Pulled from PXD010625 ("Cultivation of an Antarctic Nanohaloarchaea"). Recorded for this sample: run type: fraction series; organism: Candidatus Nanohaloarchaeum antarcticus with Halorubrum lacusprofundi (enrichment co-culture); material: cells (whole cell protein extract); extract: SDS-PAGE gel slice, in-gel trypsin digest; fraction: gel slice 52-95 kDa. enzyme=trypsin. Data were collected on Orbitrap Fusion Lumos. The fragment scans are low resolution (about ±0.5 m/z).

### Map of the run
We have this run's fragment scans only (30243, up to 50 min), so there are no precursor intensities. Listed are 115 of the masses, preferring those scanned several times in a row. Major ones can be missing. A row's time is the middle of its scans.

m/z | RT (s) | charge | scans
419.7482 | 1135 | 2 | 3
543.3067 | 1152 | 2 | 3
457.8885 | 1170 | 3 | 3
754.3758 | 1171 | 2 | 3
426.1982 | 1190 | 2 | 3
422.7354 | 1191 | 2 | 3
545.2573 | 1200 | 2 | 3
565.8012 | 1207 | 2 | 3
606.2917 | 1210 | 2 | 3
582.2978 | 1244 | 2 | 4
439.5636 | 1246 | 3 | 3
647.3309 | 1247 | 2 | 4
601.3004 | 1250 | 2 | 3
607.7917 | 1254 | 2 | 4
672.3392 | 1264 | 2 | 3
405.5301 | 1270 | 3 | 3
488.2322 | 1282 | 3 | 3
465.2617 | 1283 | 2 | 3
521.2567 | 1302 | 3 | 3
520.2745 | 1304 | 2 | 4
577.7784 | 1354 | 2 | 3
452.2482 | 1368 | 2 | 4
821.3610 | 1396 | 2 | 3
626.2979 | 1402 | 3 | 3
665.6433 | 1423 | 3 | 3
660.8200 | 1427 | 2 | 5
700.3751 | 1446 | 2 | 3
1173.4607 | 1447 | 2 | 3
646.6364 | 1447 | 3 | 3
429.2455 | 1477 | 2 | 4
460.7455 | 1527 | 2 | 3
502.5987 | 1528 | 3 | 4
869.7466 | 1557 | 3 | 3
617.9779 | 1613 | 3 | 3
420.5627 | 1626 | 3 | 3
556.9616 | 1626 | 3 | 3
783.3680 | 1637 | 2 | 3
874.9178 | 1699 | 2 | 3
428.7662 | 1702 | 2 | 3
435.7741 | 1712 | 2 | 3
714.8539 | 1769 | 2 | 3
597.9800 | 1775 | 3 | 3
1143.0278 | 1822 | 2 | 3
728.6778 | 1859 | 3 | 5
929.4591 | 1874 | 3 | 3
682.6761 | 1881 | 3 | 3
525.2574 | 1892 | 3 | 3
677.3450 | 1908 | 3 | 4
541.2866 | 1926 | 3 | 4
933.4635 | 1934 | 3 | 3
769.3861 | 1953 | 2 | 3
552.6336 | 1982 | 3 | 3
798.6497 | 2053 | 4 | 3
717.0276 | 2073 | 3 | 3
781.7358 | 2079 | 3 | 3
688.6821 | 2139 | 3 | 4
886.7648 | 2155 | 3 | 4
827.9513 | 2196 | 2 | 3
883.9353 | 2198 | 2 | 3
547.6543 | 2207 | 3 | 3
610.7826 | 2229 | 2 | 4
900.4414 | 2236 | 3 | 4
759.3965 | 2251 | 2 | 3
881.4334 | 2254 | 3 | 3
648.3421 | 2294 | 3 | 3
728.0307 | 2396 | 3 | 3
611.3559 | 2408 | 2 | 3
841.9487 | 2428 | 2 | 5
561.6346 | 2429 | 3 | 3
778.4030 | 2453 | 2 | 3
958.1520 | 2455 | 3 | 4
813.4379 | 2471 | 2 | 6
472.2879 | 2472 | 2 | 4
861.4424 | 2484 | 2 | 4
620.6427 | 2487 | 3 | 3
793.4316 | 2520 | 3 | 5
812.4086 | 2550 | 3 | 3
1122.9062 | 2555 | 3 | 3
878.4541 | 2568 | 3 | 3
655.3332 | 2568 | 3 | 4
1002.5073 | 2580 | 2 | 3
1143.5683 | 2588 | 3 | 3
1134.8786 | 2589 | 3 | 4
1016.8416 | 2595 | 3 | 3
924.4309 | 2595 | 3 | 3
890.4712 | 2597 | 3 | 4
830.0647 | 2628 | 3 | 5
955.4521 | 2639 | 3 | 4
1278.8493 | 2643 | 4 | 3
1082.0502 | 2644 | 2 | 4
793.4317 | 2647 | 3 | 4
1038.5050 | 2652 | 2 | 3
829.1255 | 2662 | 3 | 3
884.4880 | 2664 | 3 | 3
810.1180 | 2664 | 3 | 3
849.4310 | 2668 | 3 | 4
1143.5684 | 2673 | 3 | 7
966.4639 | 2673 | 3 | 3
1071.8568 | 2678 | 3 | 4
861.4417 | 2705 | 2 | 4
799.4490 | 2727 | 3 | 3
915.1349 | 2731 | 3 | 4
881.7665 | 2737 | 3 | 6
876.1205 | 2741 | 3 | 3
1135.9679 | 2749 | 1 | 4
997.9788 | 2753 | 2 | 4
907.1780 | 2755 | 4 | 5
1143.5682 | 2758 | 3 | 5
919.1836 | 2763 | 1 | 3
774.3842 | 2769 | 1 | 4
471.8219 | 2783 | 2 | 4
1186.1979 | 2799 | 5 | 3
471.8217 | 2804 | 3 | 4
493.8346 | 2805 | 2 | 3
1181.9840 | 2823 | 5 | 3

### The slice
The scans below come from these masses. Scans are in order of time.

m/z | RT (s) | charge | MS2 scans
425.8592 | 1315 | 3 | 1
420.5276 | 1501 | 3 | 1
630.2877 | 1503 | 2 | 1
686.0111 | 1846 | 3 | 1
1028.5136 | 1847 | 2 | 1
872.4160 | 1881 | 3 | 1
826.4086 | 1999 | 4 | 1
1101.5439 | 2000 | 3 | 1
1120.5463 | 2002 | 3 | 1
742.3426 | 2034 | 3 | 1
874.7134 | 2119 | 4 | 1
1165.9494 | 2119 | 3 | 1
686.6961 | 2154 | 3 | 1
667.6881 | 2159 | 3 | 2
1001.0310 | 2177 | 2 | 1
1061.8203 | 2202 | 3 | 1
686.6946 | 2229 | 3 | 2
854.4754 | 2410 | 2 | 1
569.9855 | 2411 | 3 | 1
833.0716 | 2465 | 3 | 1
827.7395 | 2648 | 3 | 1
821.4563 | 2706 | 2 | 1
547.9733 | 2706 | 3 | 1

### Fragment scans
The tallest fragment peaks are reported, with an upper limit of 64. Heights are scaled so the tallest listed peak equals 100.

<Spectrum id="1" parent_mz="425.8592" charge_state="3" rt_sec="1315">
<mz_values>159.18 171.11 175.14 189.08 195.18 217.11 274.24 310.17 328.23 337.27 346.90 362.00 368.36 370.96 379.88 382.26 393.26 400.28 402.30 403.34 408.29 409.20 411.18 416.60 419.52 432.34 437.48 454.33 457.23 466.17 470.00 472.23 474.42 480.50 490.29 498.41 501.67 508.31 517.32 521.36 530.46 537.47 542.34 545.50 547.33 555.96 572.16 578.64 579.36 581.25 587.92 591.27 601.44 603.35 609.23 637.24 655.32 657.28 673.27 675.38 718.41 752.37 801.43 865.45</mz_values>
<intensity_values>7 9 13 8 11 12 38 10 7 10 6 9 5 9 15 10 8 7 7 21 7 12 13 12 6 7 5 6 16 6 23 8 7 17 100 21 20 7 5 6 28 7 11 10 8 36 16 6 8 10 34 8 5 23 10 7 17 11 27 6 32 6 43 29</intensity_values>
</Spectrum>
What each peak is: 175.14 (y(1)), 274.24 (y(2)), 403.34 (y(3)), 490.29 (y(4)), 603.35 (y(5)), 718.41 (y(6)), 865.45 (y(7)), 530.46 (y(9)++), 587.92 (y(10)++), 217.11 (b(2)), 411.18 (b(4)), 673.27 (b(6)), 337.27 (b(6)++), 521.36 (y(9)-H2O++), 393.26 (b(4)-H2O), 542.34 (b(10)-H2O++), 189.08 (a(2)), 501.67 (y(8)++ or b(9)++)
Likeliest peptide: TDGHM[Oxidation]DISEVR [confident]

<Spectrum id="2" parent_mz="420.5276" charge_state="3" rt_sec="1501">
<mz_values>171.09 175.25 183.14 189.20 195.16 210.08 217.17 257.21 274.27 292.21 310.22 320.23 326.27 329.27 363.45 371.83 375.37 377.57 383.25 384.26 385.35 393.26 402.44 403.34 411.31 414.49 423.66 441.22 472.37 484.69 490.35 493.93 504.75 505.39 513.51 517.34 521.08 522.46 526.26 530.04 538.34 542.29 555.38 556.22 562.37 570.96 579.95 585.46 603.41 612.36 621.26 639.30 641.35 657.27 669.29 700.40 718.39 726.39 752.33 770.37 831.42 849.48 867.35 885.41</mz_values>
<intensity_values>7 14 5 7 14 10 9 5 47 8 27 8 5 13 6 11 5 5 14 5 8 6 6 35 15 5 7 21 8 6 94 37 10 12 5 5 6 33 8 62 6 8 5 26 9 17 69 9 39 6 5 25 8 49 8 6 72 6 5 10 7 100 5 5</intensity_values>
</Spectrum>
Relative to scan 1, the neutral mass is about 15.99 Da lighter. The peaks in common include that scan's b(2), b(4), y(1), y(2), y(3), y(4), y(5) and y(6). Shifted by that mass, divided by the ion's charge: scan 1's b(6) to 657.27, b(6)++ to 329.27, y(7) to 849.48, y(9)++ to 522.46, y(10)++ to 579.95.
What each peak is: 175.25 (y(1)), 274.27 (y(2)), 403.34 (y(3)), 490.35 (y(4)), 603.41 (y(5)), 718.39 (y(6)), 849.48 (y(7)), 522.46 (y(9)++), 579.95 (y(10)++), 217.17 (b(2)), 411.31 (b(4)), 542.29 (b(5)), 657.27 (b(6)), 329.27 (b(6)++), 770.37 (b(7)), 472.37 (y(4)-H2O), 585.46 (y(5)-H2O), 700.40 (y(6)-H2O), 570.96 (y(10)-H2O++), 393.26 (b(4)-H2O), 639.30 (b(6)-H2O), 320.23 (b(6)-H2O++), 752.33 (b(7)-H2O), 189.20 (a(2)), 383.25 (a(4)), 493.93 (y(8)++ or b(9)++)
Likeliest peptide: TDGHMDISEVR [confident]

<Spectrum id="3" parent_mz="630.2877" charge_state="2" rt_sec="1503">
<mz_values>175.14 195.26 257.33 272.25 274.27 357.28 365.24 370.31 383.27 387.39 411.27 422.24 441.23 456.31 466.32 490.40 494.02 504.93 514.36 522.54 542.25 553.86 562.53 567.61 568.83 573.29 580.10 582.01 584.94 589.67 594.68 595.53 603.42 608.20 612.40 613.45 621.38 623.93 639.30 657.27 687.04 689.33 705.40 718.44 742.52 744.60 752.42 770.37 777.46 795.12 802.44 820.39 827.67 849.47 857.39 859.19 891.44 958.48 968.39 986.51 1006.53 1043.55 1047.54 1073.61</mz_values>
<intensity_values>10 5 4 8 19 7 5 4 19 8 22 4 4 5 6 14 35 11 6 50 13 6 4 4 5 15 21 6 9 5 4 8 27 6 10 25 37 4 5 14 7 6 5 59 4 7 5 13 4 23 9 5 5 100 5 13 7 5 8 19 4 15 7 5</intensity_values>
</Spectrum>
Same neutral mass as scan 2, at another charge and at about the same time. Recurring here: scan 2's y(1), y(2), y(4), y(5), y(6), y(7), y(9)++ and y(10)++.
What each peak is: 175.14 (y(1)), 274.27 (y(2)), 490.40 (y(4)), 603.42 (y(5)), 718.44 (y(6)), 849.47 (y(7)), 986.51 (y(8)), 1043.55 (y(9)), 522.54 (y(9)++), 580.10 (y(10)++), 411.27 (b(4)), 542.25 (b(5)), 657.27 (b(6)), 770.37 (b(7)), 857.39 (b(8)), 639.30 (b(6)-H2O), 752.42 (b(7)-H2O), 968.39 (b(9)-H2O), 383.27 (a(4)), 958.48 (a(9)), 494.02 (y(8)++ or b(9)++), 621.38 (precursor-H2O++)
Likeliest peptide: TDGHMDISEVR [confident]

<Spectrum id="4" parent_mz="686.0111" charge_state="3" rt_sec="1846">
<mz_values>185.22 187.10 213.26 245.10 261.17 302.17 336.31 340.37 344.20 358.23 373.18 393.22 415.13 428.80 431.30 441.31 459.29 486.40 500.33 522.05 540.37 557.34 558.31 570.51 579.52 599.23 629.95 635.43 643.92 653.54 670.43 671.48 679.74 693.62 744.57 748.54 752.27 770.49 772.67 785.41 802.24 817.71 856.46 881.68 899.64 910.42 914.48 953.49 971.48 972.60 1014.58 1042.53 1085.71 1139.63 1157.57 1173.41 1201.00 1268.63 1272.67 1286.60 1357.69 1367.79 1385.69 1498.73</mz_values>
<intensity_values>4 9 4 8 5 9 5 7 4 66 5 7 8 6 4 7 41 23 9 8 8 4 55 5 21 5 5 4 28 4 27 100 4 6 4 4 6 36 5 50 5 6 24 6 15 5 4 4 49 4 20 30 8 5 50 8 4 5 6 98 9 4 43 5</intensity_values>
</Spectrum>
What each peak is: 261.17 (y(3)), 358.23 (y(4)), 459.29 (y(5)), 558.31 (y(6)), 671.48 (y(7)), 770.49 (y(8)), 899.64 (y(9)), 1014.58 (y(10)), 1085.71 (y(11)), 500.33 (b(4)), 557.34 (b(5)), 670.43 (b(6)), 785.41 (b(7)), 393.22 (b(7)++), 856.46 (b(8)), 428.80 (b(8)++), 971.48 (b(9)), 486.40 (b(9)++), 1042.53 (b(10)), 522.05 (b(10)++), 1157.57 (b(11)), 579.52 (b(11)++), 1286.60 (b(12)), 643.92 (b(12)++), 1385.69 (b(13)), 1498.73 (b(14)), 187.10 (y(2)-NH3), 441.31 (y(5)-H2O), 953.49 (b(9)-H2O), 1139.63 (b(11)-H2O), 1268.63 (b(12)-H2O), 1357.69 (a(13)), 540.37 (y(6)-H2O or b(5)-NH3), 972.60 (b(9) 13C)
Likeliest peptide: LRDDGLDADADEVIVTPGGK [confident]

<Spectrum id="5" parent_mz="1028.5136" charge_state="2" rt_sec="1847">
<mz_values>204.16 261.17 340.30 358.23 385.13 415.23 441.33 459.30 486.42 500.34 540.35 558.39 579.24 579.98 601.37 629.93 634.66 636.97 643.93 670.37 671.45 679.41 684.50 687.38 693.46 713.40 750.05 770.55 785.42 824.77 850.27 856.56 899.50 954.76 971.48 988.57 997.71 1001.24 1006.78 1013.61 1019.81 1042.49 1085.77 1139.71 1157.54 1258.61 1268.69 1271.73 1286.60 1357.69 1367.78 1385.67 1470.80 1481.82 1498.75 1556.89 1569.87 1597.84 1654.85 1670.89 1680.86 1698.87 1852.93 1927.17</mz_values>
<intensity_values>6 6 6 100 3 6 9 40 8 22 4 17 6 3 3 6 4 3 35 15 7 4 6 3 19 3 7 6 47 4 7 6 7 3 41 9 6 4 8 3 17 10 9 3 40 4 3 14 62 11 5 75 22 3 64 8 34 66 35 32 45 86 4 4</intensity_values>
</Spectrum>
Same neutral mass as scan 4, in a different charge state and at about the same time. The peaks in common include that scan's y(3), y(4), y(5), y(6), y(7), y(8), y(9) and y(11).
What each peak is: 204.16 (y(2)), 261.17 (y(3)), 358.23 (y(4)), 459.30 (y(5)), 558.39 (y(6)), 671.45 (y(7)), 770.55 (y(8)), 899.50 (y(9)), 1085.77 (y(11)), 1271.73 (y(13)), 1556.89 (y(16)), 385.13 (b(3)), 500.34 (b(4)), 670.37 (b(6)), 785.42 (b(7)), 856.56 (b(8)), 971.48 (b(9)), 1042.49 (b(10)), 1157.54 (b(11)), 1286.60 (b(12)), 643.93 (b(12)++), 1385.67 (b(13)), 693.46 (b(13)++), 1498.75 (b(14)), 750.05 (b(14)++), 1597.84 (b(15)), 1698.87 (b(16)), 1852.93 (b(18)), 340.30 (y(4)-H2O), 441.33 (y(5)-H2O), 997.71 (y(10)-NH3), 1654.85 (y(17)-NH3), 1268.69 (b(12)-H2O), 1367.78 (b(13)-H2O), 1680.86 (b(16)-H2O), 1258.61 (a(12)), 1357.69 (a(13)), 1470.80 (a(14)), 1670.89 (a(16)), 1019.81 (precursor-H2O++)
Likeliest peptide: LRDDGLDADADEVIVTPGGK [confident]

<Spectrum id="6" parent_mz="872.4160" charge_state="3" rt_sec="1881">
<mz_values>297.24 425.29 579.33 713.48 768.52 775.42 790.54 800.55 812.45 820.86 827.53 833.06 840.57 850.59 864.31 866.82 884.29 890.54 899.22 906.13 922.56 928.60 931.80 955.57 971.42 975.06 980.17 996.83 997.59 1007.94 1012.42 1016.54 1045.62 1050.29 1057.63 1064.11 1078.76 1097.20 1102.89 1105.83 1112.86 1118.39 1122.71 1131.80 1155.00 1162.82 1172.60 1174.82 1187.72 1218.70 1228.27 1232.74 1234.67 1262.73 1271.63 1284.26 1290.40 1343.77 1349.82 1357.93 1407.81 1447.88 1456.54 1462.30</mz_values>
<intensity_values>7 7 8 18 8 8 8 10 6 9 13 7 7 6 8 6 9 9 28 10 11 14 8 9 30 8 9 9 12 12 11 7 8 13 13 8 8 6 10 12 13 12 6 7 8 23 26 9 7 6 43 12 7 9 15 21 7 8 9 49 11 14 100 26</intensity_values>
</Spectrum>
What each peak is: 713.48 (y(7)), 827.53 (y(8)), 1057.63 (y(10)), 1172.60 (y(11)), 1271.63 (y(12)), 1234.67 (y(25)-H2O++), 297.24 (b(3)-H2O), 800.55 (y(16)-H2O++ or b(8)), 866.82 (precursor-H2O+++)
Likeliest peptide: ENAEAADVVVTSSAVDE[Methyl]SNPEVAAAR [doubtful]; else ENAEAADVVVTSSAVD[Methyl]ESNPEVAAAR [doubtful]
The site of the modification is ambiguous.

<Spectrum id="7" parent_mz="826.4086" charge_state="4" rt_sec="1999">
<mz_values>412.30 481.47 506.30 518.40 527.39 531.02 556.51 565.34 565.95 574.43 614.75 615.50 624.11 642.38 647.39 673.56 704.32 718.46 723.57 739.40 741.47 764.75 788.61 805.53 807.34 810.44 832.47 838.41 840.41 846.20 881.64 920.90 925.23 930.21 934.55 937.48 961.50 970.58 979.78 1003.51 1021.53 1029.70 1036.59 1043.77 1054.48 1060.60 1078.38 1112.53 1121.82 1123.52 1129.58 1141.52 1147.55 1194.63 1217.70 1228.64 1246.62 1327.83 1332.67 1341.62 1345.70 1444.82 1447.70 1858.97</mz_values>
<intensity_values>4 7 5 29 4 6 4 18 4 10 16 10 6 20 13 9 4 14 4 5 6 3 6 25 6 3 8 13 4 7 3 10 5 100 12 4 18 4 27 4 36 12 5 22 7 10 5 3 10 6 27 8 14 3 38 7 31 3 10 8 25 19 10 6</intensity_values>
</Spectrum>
What each peak is: 518.40 (y(4)), 647.39 (y(5)), 718.46 (y(6)), 805.53 (y(7)), 934.55 (y(8)), 1021.53 (y(9)), 1217.70 (y(11)), 1332.67 (y(12)), 1447.70 (y(13)), 846.20 (y(15)++), 881.64 (y(16)++), 1858.97 (y(17)), 930.21 (y(17)++), 979.78 (y(18)++), 506.30 (b(4)), 704.32 (b(6)), 832.47 (b(7)), 961.50 (b(8)), 481.47 (b(8)++), 1060.60 (b(9)), 531.02 (b(9)++), 1147.55 (b(10)), 574.43 (b(10)++), 1246.62 (b(11)), 624.11 (b(11)++), 1345.70 (b(12)), 673.56 (b(12)++), 1444.82 (b(13)), 1141.52 (b(21)++), 1003.51 (y(9)-H2O), 920.90 (y(17)-H2O++), 970.58 (y(18)-H2O++), 1129.58 (b(10)-H2O), 565.34 (b(10)-H2O++), 1228.64 (b(11)-H2O), 1043.77 (b(19)++ or b(29)+++)
Likeliest peptide: KFDDPTQEVSVVVPADKDDPVSESAEPVFR [confident]

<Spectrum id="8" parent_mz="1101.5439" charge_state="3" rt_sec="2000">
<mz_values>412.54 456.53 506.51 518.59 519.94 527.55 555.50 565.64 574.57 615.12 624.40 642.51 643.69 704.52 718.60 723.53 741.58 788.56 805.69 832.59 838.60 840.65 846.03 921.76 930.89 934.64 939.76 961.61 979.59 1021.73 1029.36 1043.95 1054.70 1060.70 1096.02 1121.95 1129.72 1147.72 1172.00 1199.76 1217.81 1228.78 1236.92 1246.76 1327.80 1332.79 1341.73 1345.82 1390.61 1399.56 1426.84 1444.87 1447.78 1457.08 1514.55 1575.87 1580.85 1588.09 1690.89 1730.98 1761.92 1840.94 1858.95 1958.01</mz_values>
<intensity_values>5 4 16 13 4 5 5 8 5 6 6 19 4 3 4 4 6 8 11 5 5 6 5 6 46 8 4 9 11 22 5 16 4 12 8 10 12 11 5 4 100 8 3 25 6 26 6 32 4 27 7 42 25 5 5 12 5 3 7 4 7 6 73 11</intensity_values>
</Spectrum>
Same neutral mass as scan 7, at another charge and at about the same time. Recurring here: that scan's y(8), y(9), y(11), y(12), y(13), y(15)++, y(17) and y(18)++.
What each peak is: 518.59 (y(4)), 718.60 (y(6)), 805.69 (y(7)), 934.64 (y(8)), 1021.73 (y(9)), 1217.81 (y(11)), 1332.79 (y(12)), 1447.78 (y(13)), 1575.87 (y(14)), 1690.89 (y(15)), 846.03 (y(15)++), 1761.92 (y(16)), 1858.95 (y(17)), 1958.01 (y(18)), 979.59 (y(18)++), 1029.36 (y(19)++), 1121.95 (y(21)++), 1172.00 (y(22)++), 1399.56 (y(26)++), 1457.08 (y(27)++), 1514.55 (y(28)++), 1588.09 (y(29)++), 506.51 (b(4)), 704.52 (b(6)), 832.59 (b(7)), 961.61 (b(8)), 1060.70 (b(9)), 1147.72 (b(10)), 574.57 (b(10)++), 1246.76 (b(11)), 1345.82 (b(12)), 1444.87 (b(13)), 1199.76 (y(11)-H2O), 1129.72 (b(10)-H2O), 565.64 (b(10)-H2O++), 1228.78 (b(11)-H2O), 1327.80 (b(12)-H2O), 1426.84 (b(13)-H2O), 788.56 (y(7)-NH3 or y(14)++), 1043.95 (b(19)++ or b(29)+++), 1096.02 (precursor-H2O+++)
Likeliest peptide: KFDDPTQEVSVVVPADKDDPVSESAEPVFR [confident]

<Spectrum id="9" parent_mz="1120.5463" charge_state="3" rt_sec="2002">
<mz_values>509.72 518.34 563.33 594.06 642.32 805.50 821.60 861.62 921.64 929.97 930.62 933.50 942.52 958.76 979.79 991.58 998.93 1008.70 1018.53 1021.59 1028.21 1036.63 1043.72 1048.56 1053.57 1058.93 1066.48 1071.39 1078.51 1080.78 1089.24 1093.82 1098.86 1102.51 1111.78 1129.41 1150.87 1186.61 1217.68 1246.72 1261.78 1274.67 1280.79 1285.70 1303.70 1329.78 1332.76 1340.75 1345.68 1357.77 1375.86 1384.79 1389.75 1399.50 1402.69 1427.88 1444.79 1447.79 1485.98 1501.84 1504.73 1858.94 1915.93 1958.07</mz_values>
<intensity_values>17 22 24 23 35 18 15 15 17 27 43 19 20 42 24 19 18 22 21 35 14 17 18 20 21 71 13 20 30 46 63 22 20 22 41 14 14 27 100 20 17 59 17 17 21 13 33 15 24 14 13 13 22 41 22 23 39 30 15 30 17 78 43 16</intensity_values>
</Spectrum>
What each peak is: 518.34 (y(4)), 805.50 (y(7)), 1021.59 (y(9)), 1217.68 (y(11)), 1332.76 (y(12)), 1447.79 (y(13)), 1858.94 (y(17)), 929.97 (y(17)++), 1958.07 (y(18)), 979.79 (y(18)++), 1078.51 (y(20)++), 1399.50 (y(26)++), 933.50 (y(26)+++), 1058.93 (y(29)+++), 563.33 (b(4)), 1018.53 (b(8)), 509.72 (b(8)++), 1303.70 (b(11)), 1402.69 (b(12)), 1501.84 (b(13)), 642.32 (b(5)-H2O), 1186.61 (b(10)-H2O), 1285.70 (b(11)-H2O), 1384.79 (b(12)-H2O), 1111.78 (b(20)-H2O++)
Likeliest peptide: [Carbamidomethyl]-KFDDPTQEVSVVVPADKDDPVSESAEPVFR [doubtful]; else KFD[Carbamidomethyl]DPTQEVSVVVPADKDDPVSESAEPVFR [doubtful]; else KFDD[Carbamidomethyl]PTQEVSVVVPADKDDPVSESAEPVFR [doubtful]
The site of the modification is ambiguous.

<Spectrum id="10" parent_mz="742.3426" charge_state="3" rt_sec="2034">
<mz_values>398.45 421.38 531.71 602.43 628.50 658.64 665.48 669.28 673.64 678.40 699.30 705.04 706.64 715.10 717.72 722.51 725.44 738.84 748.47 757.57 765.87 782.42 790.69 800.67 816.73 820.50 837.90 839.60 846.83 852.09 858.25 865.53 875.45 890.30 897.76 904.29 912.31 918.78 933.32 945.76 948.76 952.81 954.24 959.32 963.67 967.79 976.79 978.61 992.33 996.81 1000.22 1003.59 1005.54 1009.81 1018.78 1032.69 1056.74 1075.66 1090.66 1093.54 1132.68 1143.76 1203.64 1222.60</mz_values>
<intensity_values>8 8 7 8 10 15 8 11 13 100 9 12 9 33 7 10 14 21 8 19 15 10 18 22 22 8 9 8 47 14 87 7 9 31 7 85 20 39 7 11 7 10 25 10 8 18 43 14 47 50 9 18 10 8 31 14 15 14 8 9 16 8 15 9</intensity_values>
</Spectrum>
What each peak is: 628.50 (y(5)), 757.57 (y(6)), 1003.59 (y(8)), 1132.68 (y(9)), 1203.64 (y(10)), 602.43 (y(10)++), 912.31 (y(15)++), 976.79 (y(16)++), 1056.74 (y(17)++), 705.04 (y(17)+++), 875.45 (b(7)), 1093.54 (b(9)), 1222.60 (b(10)), 858.25 (b(7)-NH3), 904.29 (b(15)-H2O++), 790.69 (y(13)++ or b(13)-H2O++)
Likeliest peptide: LC[Carbamidomethyl]EQDDNFAEFVEVEKPR [fairly confident]

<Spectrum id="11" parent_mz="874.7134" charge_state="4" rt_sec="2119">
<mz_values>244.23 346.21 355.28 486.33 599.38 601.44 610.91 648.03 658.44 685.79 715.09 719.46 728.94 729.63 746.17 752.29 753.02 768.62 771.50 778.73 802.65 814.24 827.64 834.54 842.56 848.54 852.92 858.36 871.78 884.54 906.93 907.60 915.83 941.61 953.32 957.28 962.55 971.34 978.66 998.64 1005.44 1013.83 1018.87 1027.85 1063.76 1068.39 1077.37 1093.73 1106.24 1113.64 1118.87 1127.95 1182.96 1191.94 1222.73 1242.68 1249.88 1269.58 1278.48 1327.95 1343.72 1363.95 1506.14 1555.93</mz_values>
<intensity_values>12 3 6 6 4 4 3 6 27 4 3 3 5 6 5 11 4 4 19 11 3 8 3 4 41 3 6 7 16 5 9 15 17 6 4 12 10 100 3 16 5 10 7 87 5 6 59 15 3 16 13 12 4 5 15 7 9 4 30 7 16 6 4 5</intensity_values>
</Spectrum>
What each peak is: 244.23 (y(2)), 486.33 (y(4)), 601.44 (y(5)), 658.44 (y(6)), 771.50 (y(7)), 842.56 (y(8)), 941.61 (y(9)), 998.64 (y(10)), 1113.64 (y(11)), 1242.68 (y(12)), 1343.72 (y(13)), 768.62 (b(7)), 978.66 (b(9)), 1093.73 (b(10)), 1222.73 (b(11)), 728.94 (b(13)++), 814.24 (b(15)++), 871.78 (b(16)++), 906.93 (b(17)++), 1027.85 (b(19)++), 1077.37 (b(20)++), 1127.95 (b(21)++), 752.29 (b(21)+++), 1249.88 (b(23)++), 1278.48 (b(24)++), 1327.95 (b(25)++), 1506.14 (b(29)++), 355.28 (y(3)-H2O), 848.54 (b(8)-NH3), 1118.87 (b(21)-H2O++), 778.73 (b(14)++ or y(15)++), 971.34 (y(19)++ or b(18)++)
Likeliest peptide: LLSQIGRPIDEPHVADAQLVTEDGVALGDIEPK [confident]

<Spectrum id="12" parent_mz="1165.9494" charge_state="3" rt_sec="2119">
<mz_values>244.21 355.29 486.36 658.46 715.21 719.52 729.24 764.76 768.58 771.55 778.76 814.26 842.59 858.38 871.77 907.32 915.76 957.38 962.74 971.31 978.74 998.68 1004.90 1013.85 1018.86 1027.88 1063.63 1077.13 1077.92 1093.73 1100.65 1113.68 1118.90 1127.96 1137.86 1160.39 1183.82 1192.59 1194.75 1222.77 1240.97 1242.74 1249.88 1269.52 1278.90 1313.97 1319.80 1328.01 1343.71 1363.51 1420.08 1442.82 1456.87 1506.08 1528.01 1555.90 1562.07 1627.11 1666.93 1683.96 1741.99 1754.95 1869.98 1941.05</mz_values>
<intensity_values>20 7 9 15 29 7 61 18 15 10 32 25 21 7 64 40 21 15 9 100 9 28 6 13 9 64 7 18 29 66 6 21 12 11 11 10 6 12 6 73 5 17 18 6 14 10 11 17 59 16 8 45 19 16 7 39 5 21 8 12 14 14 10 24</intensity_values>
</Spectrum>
Same neutral mass as scan 11, in a different charge state and at about the same time. The peaks in common include that scan's y(2), y(4), y(6), y(7), y(10), y(11), y(12) and y(13).
What each peak is: 244.21 (y(2)), 486.36 (y(4)), 658.46 (y(6)), 771.55 (y(7)), 998.68 (y(10)), 1113.68 (y(11)), 1242.74 (y(12)), 1343.71 (y(13)), 1442.82 (y(14)), 1683.96 (y(16)), 1754.95 (y(17)), 1869.98 (y(18)), 1137.86 (y(22)++), 768.58 (b(7)), 978.74 (b(9)), 1093.73 (b(10)), 1222.77 (b(11)), 1319.80 (b(12)), 1456.87 (b(13)), 729.24 (b(13)++), 814.26 (b(15)++), 1741.99 (b(16)), 871.77 (b(16)++), 907.32 (b(17)++), 1027.88 (b(19)++), 1077.13 (b(20)++), 1127.96 (b(21)++), 1192.59 (b(22)++), 1249.88 (b(23)++), 1328.01 (b(25)++), 1363.51 (b(26)++), 1420.08 (b(27)++), 1506.08 (b(29)++), 355.29 (y(3)-H2O), 1118.90 (b(21)-H2O++), 1240.97 (b(23)-H2O++), 1194.75 (a(11)), 778.76 (b(14)++ or y(15)++), 842.59 (y(8) or y(16)++), 971.31 (y(19)++ or b(18)++), 1018.86 (b(19)-H2O++ or y(29)+++), 1555.90 (y(15) or b(14)), 1627.11 (b(31)++ or b(15)), 1941.05 (y(19) or b(18)), 1160.39 (precursor-H2O+++)
Likeliest peptide: LLSQIGRPIDEPHVADAQLVTEDGVALGDIEPK [confident]

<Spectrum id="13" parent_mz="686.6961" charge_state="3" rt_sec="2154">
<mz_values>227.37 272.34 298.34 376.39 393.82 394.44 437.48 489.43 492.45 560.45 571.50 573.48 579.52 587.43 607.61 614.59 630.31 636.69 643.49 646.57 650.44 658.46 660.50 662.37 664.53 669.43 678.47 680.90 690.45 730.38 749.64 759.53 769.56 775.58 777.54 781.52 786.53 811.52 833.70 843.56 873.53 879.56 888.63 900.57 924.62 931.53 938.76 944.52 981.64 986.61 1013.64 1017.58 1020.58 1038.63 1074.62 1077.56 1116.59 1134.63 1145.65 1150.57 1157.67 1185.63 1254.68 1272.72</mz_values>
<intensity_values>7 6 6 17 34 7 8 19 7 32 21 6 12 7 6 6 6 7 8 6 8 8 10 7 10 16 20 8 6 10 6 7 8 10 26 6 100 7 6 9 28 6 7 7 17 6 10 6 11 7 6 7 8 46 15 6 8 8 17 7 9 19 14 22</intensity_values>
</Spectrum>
What each peak is: nothing assigned
Likeliest peptide: no peptide assigned

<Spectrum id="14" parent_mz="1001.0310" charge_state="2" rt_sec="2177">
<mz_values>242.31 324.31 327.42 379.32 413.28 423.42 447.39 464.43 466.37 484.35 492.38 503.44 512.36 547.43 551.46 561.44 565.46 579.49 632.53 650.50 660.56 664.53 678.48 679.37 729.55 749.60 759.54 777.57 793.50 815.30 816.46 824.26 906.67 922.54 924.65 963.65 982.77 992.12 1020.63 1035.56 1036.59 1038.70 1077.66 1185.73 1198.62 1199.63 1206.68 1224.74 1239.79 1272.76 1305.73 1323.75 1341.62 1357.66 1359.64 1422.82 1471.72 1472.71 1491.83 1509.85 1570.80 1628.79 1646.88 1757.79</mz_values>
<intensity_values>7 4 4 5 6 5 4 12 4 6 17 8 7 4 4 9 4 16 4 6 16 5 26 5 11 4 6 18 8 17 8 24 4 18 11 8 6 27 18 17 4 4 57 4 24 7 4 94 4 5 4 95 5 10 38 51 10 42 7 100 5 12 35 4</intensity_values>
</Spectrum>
What each peak is: 503.44 (y(5)), 632.53 (y(6)), 729.55 (y(7)), 1020.63 (y(10)), 1077.66 (y(11)), 1224.74 (y(12)), 1323.75 (y(13)), 1422.82 (y(14)), 1509.85 (y(15)), 1646.88 (y(16)), 824.26 (y(16)++), 242.31 (b(3)), 492.38 (b(5)), 579.49 (b(6)), 678.48 (b(7)), 777.57 (b(8)), 924.65 (b(9)), 1038.70 (b(11)), 1185.73 (b(12)), 1272.76 (b(13)), 1206.68 (y(12)-H2O), 1305.73 (y(13)-H2O), 1491.83 (y(15)-H2O), 815.30 (y(16)-H2O++), 561.44 (b(6)-H2O), 660.56 (b(7)-H2O), 759.54 (b(8)-H2O), 906.67 (b(9)-H2O), 327.42 (a(4)), 464.43 (a(5)), 551.46 (a(6)), 650.50 (a(7)), 749.60 (a(8)), 963.65 (y(9) or b(10)-H2O), 992.12 (precursor-H2O++), 679.37 (b(7) 13C)
Likeliest peptide: IGAIHSVVFGGFSPEALSGR [confident]

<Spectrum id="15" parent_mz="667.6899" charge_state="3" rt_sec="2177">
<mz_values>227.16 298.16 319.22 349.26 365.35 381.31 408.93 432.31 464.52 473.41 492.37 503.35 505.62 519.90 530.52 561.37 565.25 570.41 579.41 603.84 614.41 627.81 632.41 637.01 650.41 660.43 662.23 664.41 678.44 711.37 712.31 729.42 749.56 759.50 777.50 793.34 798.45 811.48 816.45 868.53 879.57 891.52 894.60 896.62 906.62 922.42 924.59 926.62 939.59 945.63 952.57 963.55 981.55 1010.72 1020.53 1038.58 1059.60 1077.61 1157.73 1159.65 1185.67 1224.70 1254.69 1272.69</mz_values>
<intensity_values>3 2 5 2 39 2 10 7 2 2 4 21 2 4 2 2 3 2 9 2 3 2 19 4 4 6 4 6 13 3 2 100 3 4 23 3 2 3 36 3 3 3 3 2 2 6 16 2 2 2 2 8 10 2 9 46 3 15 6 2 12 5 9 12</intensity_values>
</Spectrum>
The same neutral mass as scan 14, at another charge and at about the same time. Shared peaks include that scan's b(12), b(13), y(5), y(6), y(7), y(10), y(11) and y(12).
What each peak is: 319.22 (y(3)), 432.31 (y(4)), 503.35 (y(5)), 632.41 (y(6)), 729.42 (y(7)), 365.35 (y(7)++), 816.45 (y(8)), 408.93 (y(8)++), 1020.53 (y(10)), 1077.61 (y(11)), 1224.70 (y(12)), 492.37 (b(5)), 579.41 (b(6)), 678.44 (b(7)), 777.50 (b(8)), 924.59 (b(9)), 981.55 (b(10)), 1038.58 (b(11)), 519.90 (b(11)++), 1185.67 (b(12)), 1272.69 (b(13)), 637.01 (b(13)++), 614.41 (y(6)-H2O), 798.45 (y(8)-H2O), 1059.60 (y(11)-H2O), 660.43 (b(7)-H2O), 759.50 (b(8)-H2O), 906.62 (b(9)-H2O), 1254.69 (b(13)-H2O), 650.41 (a(7)), 749.56 (a(8))
Likeliest peptide: IGAIHSVVFGGFSPEALSGR [confident]

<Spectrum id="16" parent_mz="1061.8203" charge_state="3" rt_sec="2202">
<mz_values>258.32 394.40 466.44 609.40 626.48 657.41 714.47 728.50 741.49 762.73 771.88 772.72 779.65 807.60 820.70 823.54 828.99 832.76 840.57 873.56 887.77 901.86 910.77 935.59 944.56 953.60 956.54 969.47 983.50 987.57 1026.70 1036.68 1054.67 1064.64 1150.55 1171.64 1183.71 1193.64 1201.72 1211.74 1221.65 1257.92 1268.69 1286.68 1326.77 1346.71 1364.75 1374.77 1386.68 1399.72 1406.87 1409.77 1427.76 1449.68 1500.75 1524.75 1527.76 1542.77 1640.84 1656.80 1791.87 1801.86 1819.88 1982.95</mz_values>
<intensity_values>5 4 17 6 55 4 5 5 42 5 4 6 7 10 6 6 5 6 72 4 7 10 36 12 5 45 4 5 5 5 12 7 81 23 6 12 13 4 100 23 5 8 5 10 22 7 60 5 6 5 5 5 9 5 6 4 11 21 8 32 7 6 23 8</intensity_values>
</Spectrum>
What each peak is: 466.44 (y(4)), 626.48 (y(5)), 741.49 (y(6)), 840.57 (y(7)), 953.60 (y(8)), 1054.67 (y(9)), 1201.72 (y(10)), 1364.75 (y(11)), 1527.76 (y(12)), 1257.92 (y(20)++), 258.32 (b(3)), 807.60 (b(8)), 935.59 (b(9)), 1064.64 (b(10)), 1211.74 (b(11)), 1326.77 (b(12)), 1427.76 (b(13)), 714.47 (b(13)++), 1542.77 (b(14)), 771.88 (b(14)++), 1656.80 (b(15)), 828.99 (b(15)++), 1819.88 (b(16)), 910.77 (b(16)++), 1982.95 (b(17)), 609.40 (y(5)-NH3), 823.54 (y(7)-NH3), 1346.71 (y(11)-H2O), 1193.64 (b(11)-H2O), 1409.77 (b(13)-H2O), 1524.75 (b(14)-H2O), 1801.86 (b(16)-H2O), 779.65 (a(8)), 901.86 (b(16)-H2O++ or b(16)-NH3++), 1183.71 (y(10)-H2O or a(11))
Likeliest peptide: GVTIDIAHQEFDTDNYYFTIVDC[Carbamidomethyl]PGHR [confident]

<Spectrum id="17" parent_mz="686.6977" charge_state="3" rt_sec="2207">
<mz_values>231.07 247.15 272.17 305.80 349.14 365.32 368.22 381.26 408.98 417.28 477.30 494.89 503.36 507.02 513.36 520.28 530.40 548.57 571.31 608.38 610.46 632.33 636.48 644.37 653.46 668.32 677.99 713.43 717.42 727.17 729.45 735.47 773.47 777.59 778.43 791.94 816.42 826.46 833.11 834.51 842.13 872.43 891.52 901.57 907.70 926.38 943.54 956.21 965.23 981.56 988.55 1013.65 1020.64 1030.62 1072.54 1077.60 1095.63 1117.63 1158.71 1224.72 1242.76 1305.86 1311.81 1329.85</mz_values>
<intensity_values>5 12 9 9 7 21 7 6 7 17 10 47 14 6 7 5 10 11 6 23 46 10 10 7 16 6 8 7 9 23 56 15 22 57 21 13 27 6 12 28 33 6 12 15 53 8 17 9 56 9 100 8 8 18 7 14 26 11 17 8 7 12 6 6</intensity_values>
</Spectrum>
What each peak is: 503.36 (y(5)), 632.33 (y(6)), 729.45 (y(7)), 365.32 (y(7)++), 816.42 (y(8)), 1077.60 (y(11)), 636.48 (b(6)), 735.47 (b(7)), 368.22 (b(7)++), 834.51 (b(8)), 981.56 (b(9)), 1095.63 (b(11)), 548.57 (b(11)++), 1242.76 (b(12)), 1329.85 (b(13)), 530.40 (y(11)-H2O++), 653.46 (y(13)-H2O++), 717.42 (b(7)-H2O), 1311.81 (b(13)-H2O), 608.38 (a(6))
Likeliest peptide: IGAIH[Carbamidomethyl]SVVFGGFSPEALSGR [tentative]; else [Carbamidomethyl]-IGAIHSVVFGGFSPEALSGR [doubtful]
The site of the modification is ambiguous.

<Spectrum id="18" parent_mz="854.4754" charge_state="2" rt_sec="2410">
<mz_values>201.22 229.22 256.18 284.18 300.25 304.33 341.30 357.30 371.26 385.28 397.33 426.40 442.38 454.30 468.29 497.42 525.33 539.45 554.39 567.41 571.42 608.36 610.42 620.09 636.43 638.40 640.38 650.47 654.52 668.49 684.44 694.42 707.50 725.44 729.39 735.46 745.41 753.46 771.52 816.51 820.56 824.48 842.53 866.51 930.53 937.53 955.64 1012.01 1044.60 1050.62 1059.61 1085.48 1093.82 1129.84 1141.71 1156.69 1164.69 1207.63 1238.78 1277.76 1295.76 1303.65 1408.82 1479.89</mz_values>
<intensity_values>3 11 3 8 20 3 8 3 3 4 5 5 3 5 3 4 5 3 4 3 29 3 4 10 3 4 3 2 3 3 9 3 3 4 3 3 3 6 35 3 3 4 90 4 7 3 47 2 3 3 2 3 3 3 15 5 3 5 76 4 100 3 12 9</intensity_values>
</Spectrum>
What each peak is: 304.33 (y(2)), 571.42 (y(5)), 684.44 (y(6)), 771.52 (y(7)), 842.53 (y(8)), 955.64 (y(9)), 1141.71 (y(10)), 1238.78 (y(11)), 620.09 (y(11)++), 1295.76 (y(12)), 1408.82 (y(13)), 1479.89 (y(14)), 229.22 (b(2)), 300.25 (b(3)), 567.41 (b(6)), 866.51 (b(8)), 554.39 (y(5)-NH3), 824.48 (y(8)-H2O), 735.46 (b(7)-H2O), 201.22 (a(2)), 442.38 (a(5)), 539.45 (a(6)), 725.44 (a(7))
Likeliest peptide: VEALGPWIASLPAVER [confident]

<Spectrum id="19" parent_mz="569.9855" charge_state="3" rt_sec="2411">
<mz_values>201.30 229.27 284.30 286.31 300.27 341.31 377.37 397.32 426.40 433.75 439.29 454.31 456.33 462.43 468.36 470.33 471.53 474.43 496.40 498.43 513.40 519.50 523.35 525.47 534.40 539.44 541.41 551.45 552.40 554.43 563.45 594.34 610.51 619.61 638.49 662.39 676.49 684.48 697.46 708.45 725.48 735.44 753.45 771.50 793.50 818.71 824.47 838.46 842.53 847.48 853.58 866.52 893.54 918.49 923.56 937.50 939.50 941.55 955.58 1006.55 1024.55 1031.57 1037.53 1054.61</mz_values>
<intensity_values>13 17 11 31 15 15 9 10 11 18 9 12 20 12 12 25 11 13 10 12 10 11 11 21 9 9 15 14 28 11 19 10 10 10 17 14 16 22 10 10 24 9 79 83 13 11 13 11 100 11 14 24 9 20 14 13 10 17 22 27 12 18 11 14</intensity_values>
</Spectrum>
The same neutral mass as scan 18, at another charge and at about the same time. Recurring here: scan 18's b(2), b(3), b(8), y(6), y(7), y(8) and y(9).
What each peak is: 474.43 (y(4)), 286.31 (y(5)++), 684.48 (y(6)), 771.50 (y(7)), 842.53 (y(8)), 955.58 (y(9)), 229.27 (b(2)), 300.27 (b(3)), 470.33 (b(5)), 753.45 (b(7)), 866.52 (b(8)), 433.75 (b(8)++), 937.50 (b(9)), 1024.55 (b(10)), 456.33 (y(4)-H2O), 735.44 (b(7)-H2O), 1006.55 (b(10)-H2O), 725.48 (a(7))
Likeliest peptide: VEALGPWIASLPAVER [confident]

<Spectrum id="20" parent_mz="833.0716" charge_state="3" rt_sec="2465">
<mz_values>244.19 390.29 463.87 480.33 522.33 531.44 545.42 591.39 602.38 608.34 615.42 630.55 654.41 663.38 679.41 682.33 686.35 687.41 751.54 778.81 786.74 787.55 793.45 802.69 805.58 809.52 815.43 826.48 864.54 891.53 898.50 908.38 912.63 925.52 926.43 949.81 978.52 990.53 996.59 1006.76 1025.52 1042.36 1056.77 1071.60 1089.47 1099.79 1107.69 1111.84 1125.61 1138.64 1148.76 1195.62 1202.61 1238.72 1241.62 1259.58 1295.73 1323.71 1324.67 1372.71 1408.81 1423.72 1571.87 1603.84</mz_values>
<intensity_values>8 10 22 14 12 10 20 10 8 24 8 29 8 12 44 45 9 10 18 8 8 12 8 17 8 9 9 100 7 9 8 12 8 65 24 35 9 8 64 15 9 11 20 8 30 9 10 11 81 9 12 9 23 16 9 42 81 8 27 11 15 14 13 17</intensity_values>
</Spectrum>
What each peak is: 480.33 (y(4)), 608.34 (y(5)), 679.41 (y(6)), 826.48 (y(7)), 925.52 (y(8)), 996.59 (y(9)), 1125.61 (y(10)), 1238.72 (y(11)), 1295.73 (y(12)), 1408.81 (y(13)), 1571.87 (y(14)), 522.33 (b(5)), 682.33 (b(6)), 390.29 (b(7)++), 463.87 (b(8)++), 1089.47 (b(9)), 545.42 (b(9)++), 1202.61 (b(10)), 1259.58 (b(11)), 630.55 (b(11)++), 1372.71 (b(12)), 751.54 (b(13)++), 591.39 (y(5)-NH3), 809.52 (y(7)-NH3), 978.52 (y(9)-H2O), 1241.62 (b(11)-H2O), 654.41 (a(6)), 898.50 (a(8)), 908.38 (b(8)-H2O or y(16)++), 1071.60 (y(19)-H2O++ or b(9)-H2O)
Likeliest peptide: EHAALC[Carbamidomethyl]PM[Oxidation]YLGIEAVFAQSFAR [confident]

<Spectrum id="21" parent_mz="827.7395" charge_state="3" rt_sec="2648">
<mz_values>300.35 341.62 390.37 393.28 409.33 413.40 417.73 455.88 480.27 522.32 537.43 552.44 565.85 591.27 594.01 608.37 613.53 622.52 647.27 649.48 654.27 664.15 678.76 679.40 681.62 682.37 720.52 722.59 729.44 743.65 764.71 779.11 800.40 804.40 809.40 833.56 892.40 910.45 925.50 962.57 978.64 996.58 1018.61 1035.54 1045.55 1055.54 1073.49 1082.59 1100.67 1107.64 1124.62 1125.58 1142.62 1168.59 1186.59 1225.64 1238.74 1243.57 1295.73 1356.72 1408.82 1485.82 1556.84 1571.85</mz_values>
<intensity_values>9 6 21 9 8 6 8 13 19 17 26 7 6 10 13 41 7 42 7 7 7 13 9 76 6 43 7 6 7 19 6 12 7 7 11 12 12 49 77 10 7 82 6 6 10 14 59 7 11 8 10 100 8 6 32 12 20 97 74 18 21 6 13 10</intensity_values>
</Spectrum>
Relative to scan 20, the neutral mass is about 16.00 Da lighter. Recurring here: scan 20's y(6), y(8), y(9), y(10), y(11), y(12), y(13) and y(14). Moved by the same mass, divided by the ion's charge: scan 20's b(8)++ to 455.88, b(9) to 1073.49, b(9)++ to 537.43, b(10) to 1186.59, b(11) to 1243.57.
What each peak is: 393.28 (y(3)), 480.27 (y(4)), 608.37 (y(5)), 679.40 (y(6)), 925.50 (y(8)), 996.58 (y(9)), 1125.58 (y(10)), 1238.74 (y(11)), 1295.73 (y(12)), 1408.82 (y(13)), 1571.85 (y(14)), 409.33 (b(4)), 522.32 (b(5)), 682.37 (b(6)), 341.62 (b(6)++), 390.37 (b(7)++), 910.45 (b(8)), 455.88 (b(8)++), 1073.49 (b(9)), 537.43 (b(9)++), 1186.59 (b(10)), 594.01 (b(10)++), 1243.57 (b(11)), 622.52 (b(11)++), 1356.72 (b(12)), 678.76 (b(12)++), 1485.82 (b(13)), 743.65 (b(13)++), 1556.84 (b(14)), 779.11 (b(14)++), 591.27 (y(5)-NH3), 809.40 (y(7)-NH3), 978.64 (y(9)-H2O), 1107.64 (y(10)-H2O), 892.40 (b(8)-H2O), 1055.54 (b(9)-H2O), 1168.59 (b(10)-H2O), 1225.64 (b(11)-H2O), 613.53 (b(11)-H2O++), 654.27 (a(6))
Likeliest peptide: EHAALC[Carbamidomethyl]PMYLGIEAVFAQSFAR [confident]

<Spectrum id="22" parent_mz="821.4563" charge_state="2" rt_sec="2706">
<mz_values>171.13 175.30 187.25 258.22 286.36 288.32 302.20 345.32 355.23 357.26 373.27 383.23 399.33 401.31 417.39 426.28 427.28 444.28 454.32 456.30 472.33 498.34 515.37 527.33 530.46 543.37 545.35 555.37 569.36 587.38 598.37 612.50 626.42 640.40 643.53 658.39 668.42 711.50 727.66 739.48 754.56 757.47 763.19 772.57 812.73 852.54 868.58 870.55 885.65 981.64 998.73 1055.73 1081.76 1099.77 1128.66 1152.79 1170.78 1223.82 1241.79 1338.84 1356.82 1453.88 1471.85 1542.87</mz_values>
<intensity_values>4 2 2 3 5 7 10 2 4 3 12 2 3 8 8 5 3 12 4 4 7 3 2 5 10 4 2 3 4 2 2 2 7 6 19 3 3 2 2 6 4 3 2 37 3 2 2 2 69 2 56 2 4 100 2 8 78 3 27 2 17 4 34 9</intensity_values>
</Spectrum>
What each peak is: 175.30 (y(1)), 288.32 (y(2)), 417.39 (y(3)), 530.46 (y(4)), 643.53 (y(5)), 772.57 (y(6)), 885.65 (y(7)), 998.73 (y(8)), 1099.77 (y(9)), 1170.78 (y(10)), 1241.79 (y(11)), 1356.82 (y(12)), 1471.85 (y(13)), 1542.87 (y(14)), 171.13 (b(2)), 286.36 (b(3)), 401.31 (b(4)), 472.33 (b(5)), 543.37 (b(6)), 757.47 (b(8)), 870.55 (b(9)), 399.33 (y(3)-H2O), 754.56 (y(6)-H2O), 868.58 (y(7)-NH3), 1081.76 (y(9)-H2O), 1152.79 (y(10)-H2O), 1223.82 (y(11)-H2O), 1338.84 (y(12)-H2O), 1453.88 (y(13)-H2O), 383.23 (b(4)-H2O), 454.32 (b(5)-H2O), 739.48 (b(8)-H2O), 852.54 (b(9)-H2O), 258.22 (a(3)), 373.27 (a(4)), 444.28 (a(5)), 515.37 (a(6)), 812.73 (precursor-H2O++)
Likeliest peptide: VADDAATLLELLELR [confident]

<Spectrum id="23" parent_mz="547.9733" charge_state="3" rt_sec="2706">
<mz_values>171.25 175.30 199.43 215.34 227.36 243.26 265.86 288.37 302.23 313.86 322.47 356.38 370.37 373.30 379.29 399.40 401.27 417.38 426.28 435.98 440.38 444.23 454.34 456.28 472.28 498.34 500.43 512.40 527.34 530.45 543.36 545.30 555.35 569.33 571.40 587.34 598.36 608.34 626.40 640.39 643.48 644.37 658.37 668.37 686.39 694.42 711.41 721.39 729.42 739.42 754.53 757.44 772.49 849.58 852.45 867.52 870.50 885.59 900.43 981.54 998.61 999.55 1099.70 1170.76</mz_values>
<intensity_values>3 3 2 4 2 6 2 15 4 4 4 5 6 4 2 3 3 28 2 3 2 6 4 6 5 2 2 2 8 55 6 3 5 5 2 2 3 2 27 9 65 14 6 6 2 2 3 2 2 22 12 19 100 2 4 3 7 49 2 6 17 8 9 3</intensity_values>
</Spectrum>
The same neutral mass as scan 22, in a different charge state and at about the same time. Recurring here: scan 22's y(3), y(4), y(5), y(6), y(7), y(8), y(9) and y(10).
What each peak is: 175.30 (y(1)), 288.37 (y(2)), 417.38 (y(3)), 530.45 (y(4)), 265.86 (y(4)++), 643.48 (y(5)), 772.49 (y(6)), 885.59 (y(7)), 998.61 (y(8)), 1099.70 (y(9)), 1170.76 (y(10)), 171.25 (b(2)), 401.27 (b(4)), 472.28 (b(5)), 543.36 (b(6)), 757.44 (b(8)), 870.50 (b(9)), 435.98 (b(9)++), 512.40 (y(4)-H2O), 626.40 (y(5)-NH3), 754.53 (y(6)-H2O), 454.34 (b(5)-H2O), 739.42 (b(8)-H2O), 981.54 (b(10)-H2O), 444.23 (a(5))
Likeliest peptide: VADDAATLLELLELR [confident]

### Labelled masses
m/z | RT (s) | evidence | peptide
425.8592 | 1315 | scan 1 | TDGHM[Oxidation]DISEVR
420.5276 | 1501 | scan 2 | TDGHMDISEVR
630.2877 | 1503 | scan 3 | TDGHMDISEVR
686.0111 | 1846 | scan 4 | LRDDGLDADADEVIVTPGGK
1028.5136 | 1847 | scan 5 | LRDDGLDADADEVIVTPGGK
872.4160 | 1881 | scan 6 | ENAEAADVVVTSSAVDE[Methyl]SNPEVAAAR (only a guess)
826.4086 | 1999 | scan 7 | KFDDPTQEVSVVVPADKDDPVSESAEPVFR
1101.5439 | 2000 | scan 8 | KFDDPTQEVSVVVPADKDDPVSESAEPVFR
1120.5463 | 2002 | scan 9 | [Carbamidomethyl]-KFDDPTQEVSVVVPADKDDPVSESAEPVFR (only a guess)
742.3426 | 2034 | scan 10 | LC[Carbamidomethyl]EQDDNFAEFVEVEKPR
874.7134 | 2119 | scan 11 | LLSQIGRPIDEPHVADAQLVTEDGVALGDIEPK
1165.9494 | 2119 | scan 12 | LLSQIGRPIDEPHVADAQLVTEDGVALGDIEPK
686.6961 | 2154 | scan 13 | no label
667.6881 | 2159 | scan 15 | IGAIHSVVFGGFSPEALSGR
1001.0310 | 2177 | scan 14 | IGAIHSVVFGGFSPEALSGR
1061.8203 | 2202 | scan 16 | GVTIDIAHQEFDTDNYYFTIVDC[Carbamidomethyl]PGHR
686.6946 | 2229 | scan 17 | IGAIH[Carbamidomethyl]SVVFGGFSPEALSGR (only a guess)
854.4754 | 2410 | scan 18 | VEALGPWIASLPAVER
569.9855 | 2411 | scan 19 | VEALGPWIASLPAVER
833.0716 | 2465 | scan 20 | EHAALC[Carbamidomethyl]PM[Oxidation]YLGIEAVFAQSFAR
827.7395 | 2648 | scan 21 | EHAALC[Carbamidomethyl]PMYLGIEAVFAQSFAR
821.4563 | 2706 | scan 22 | VADDAATLLELLELR
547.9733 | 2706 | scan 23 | VADDAATLLELLELR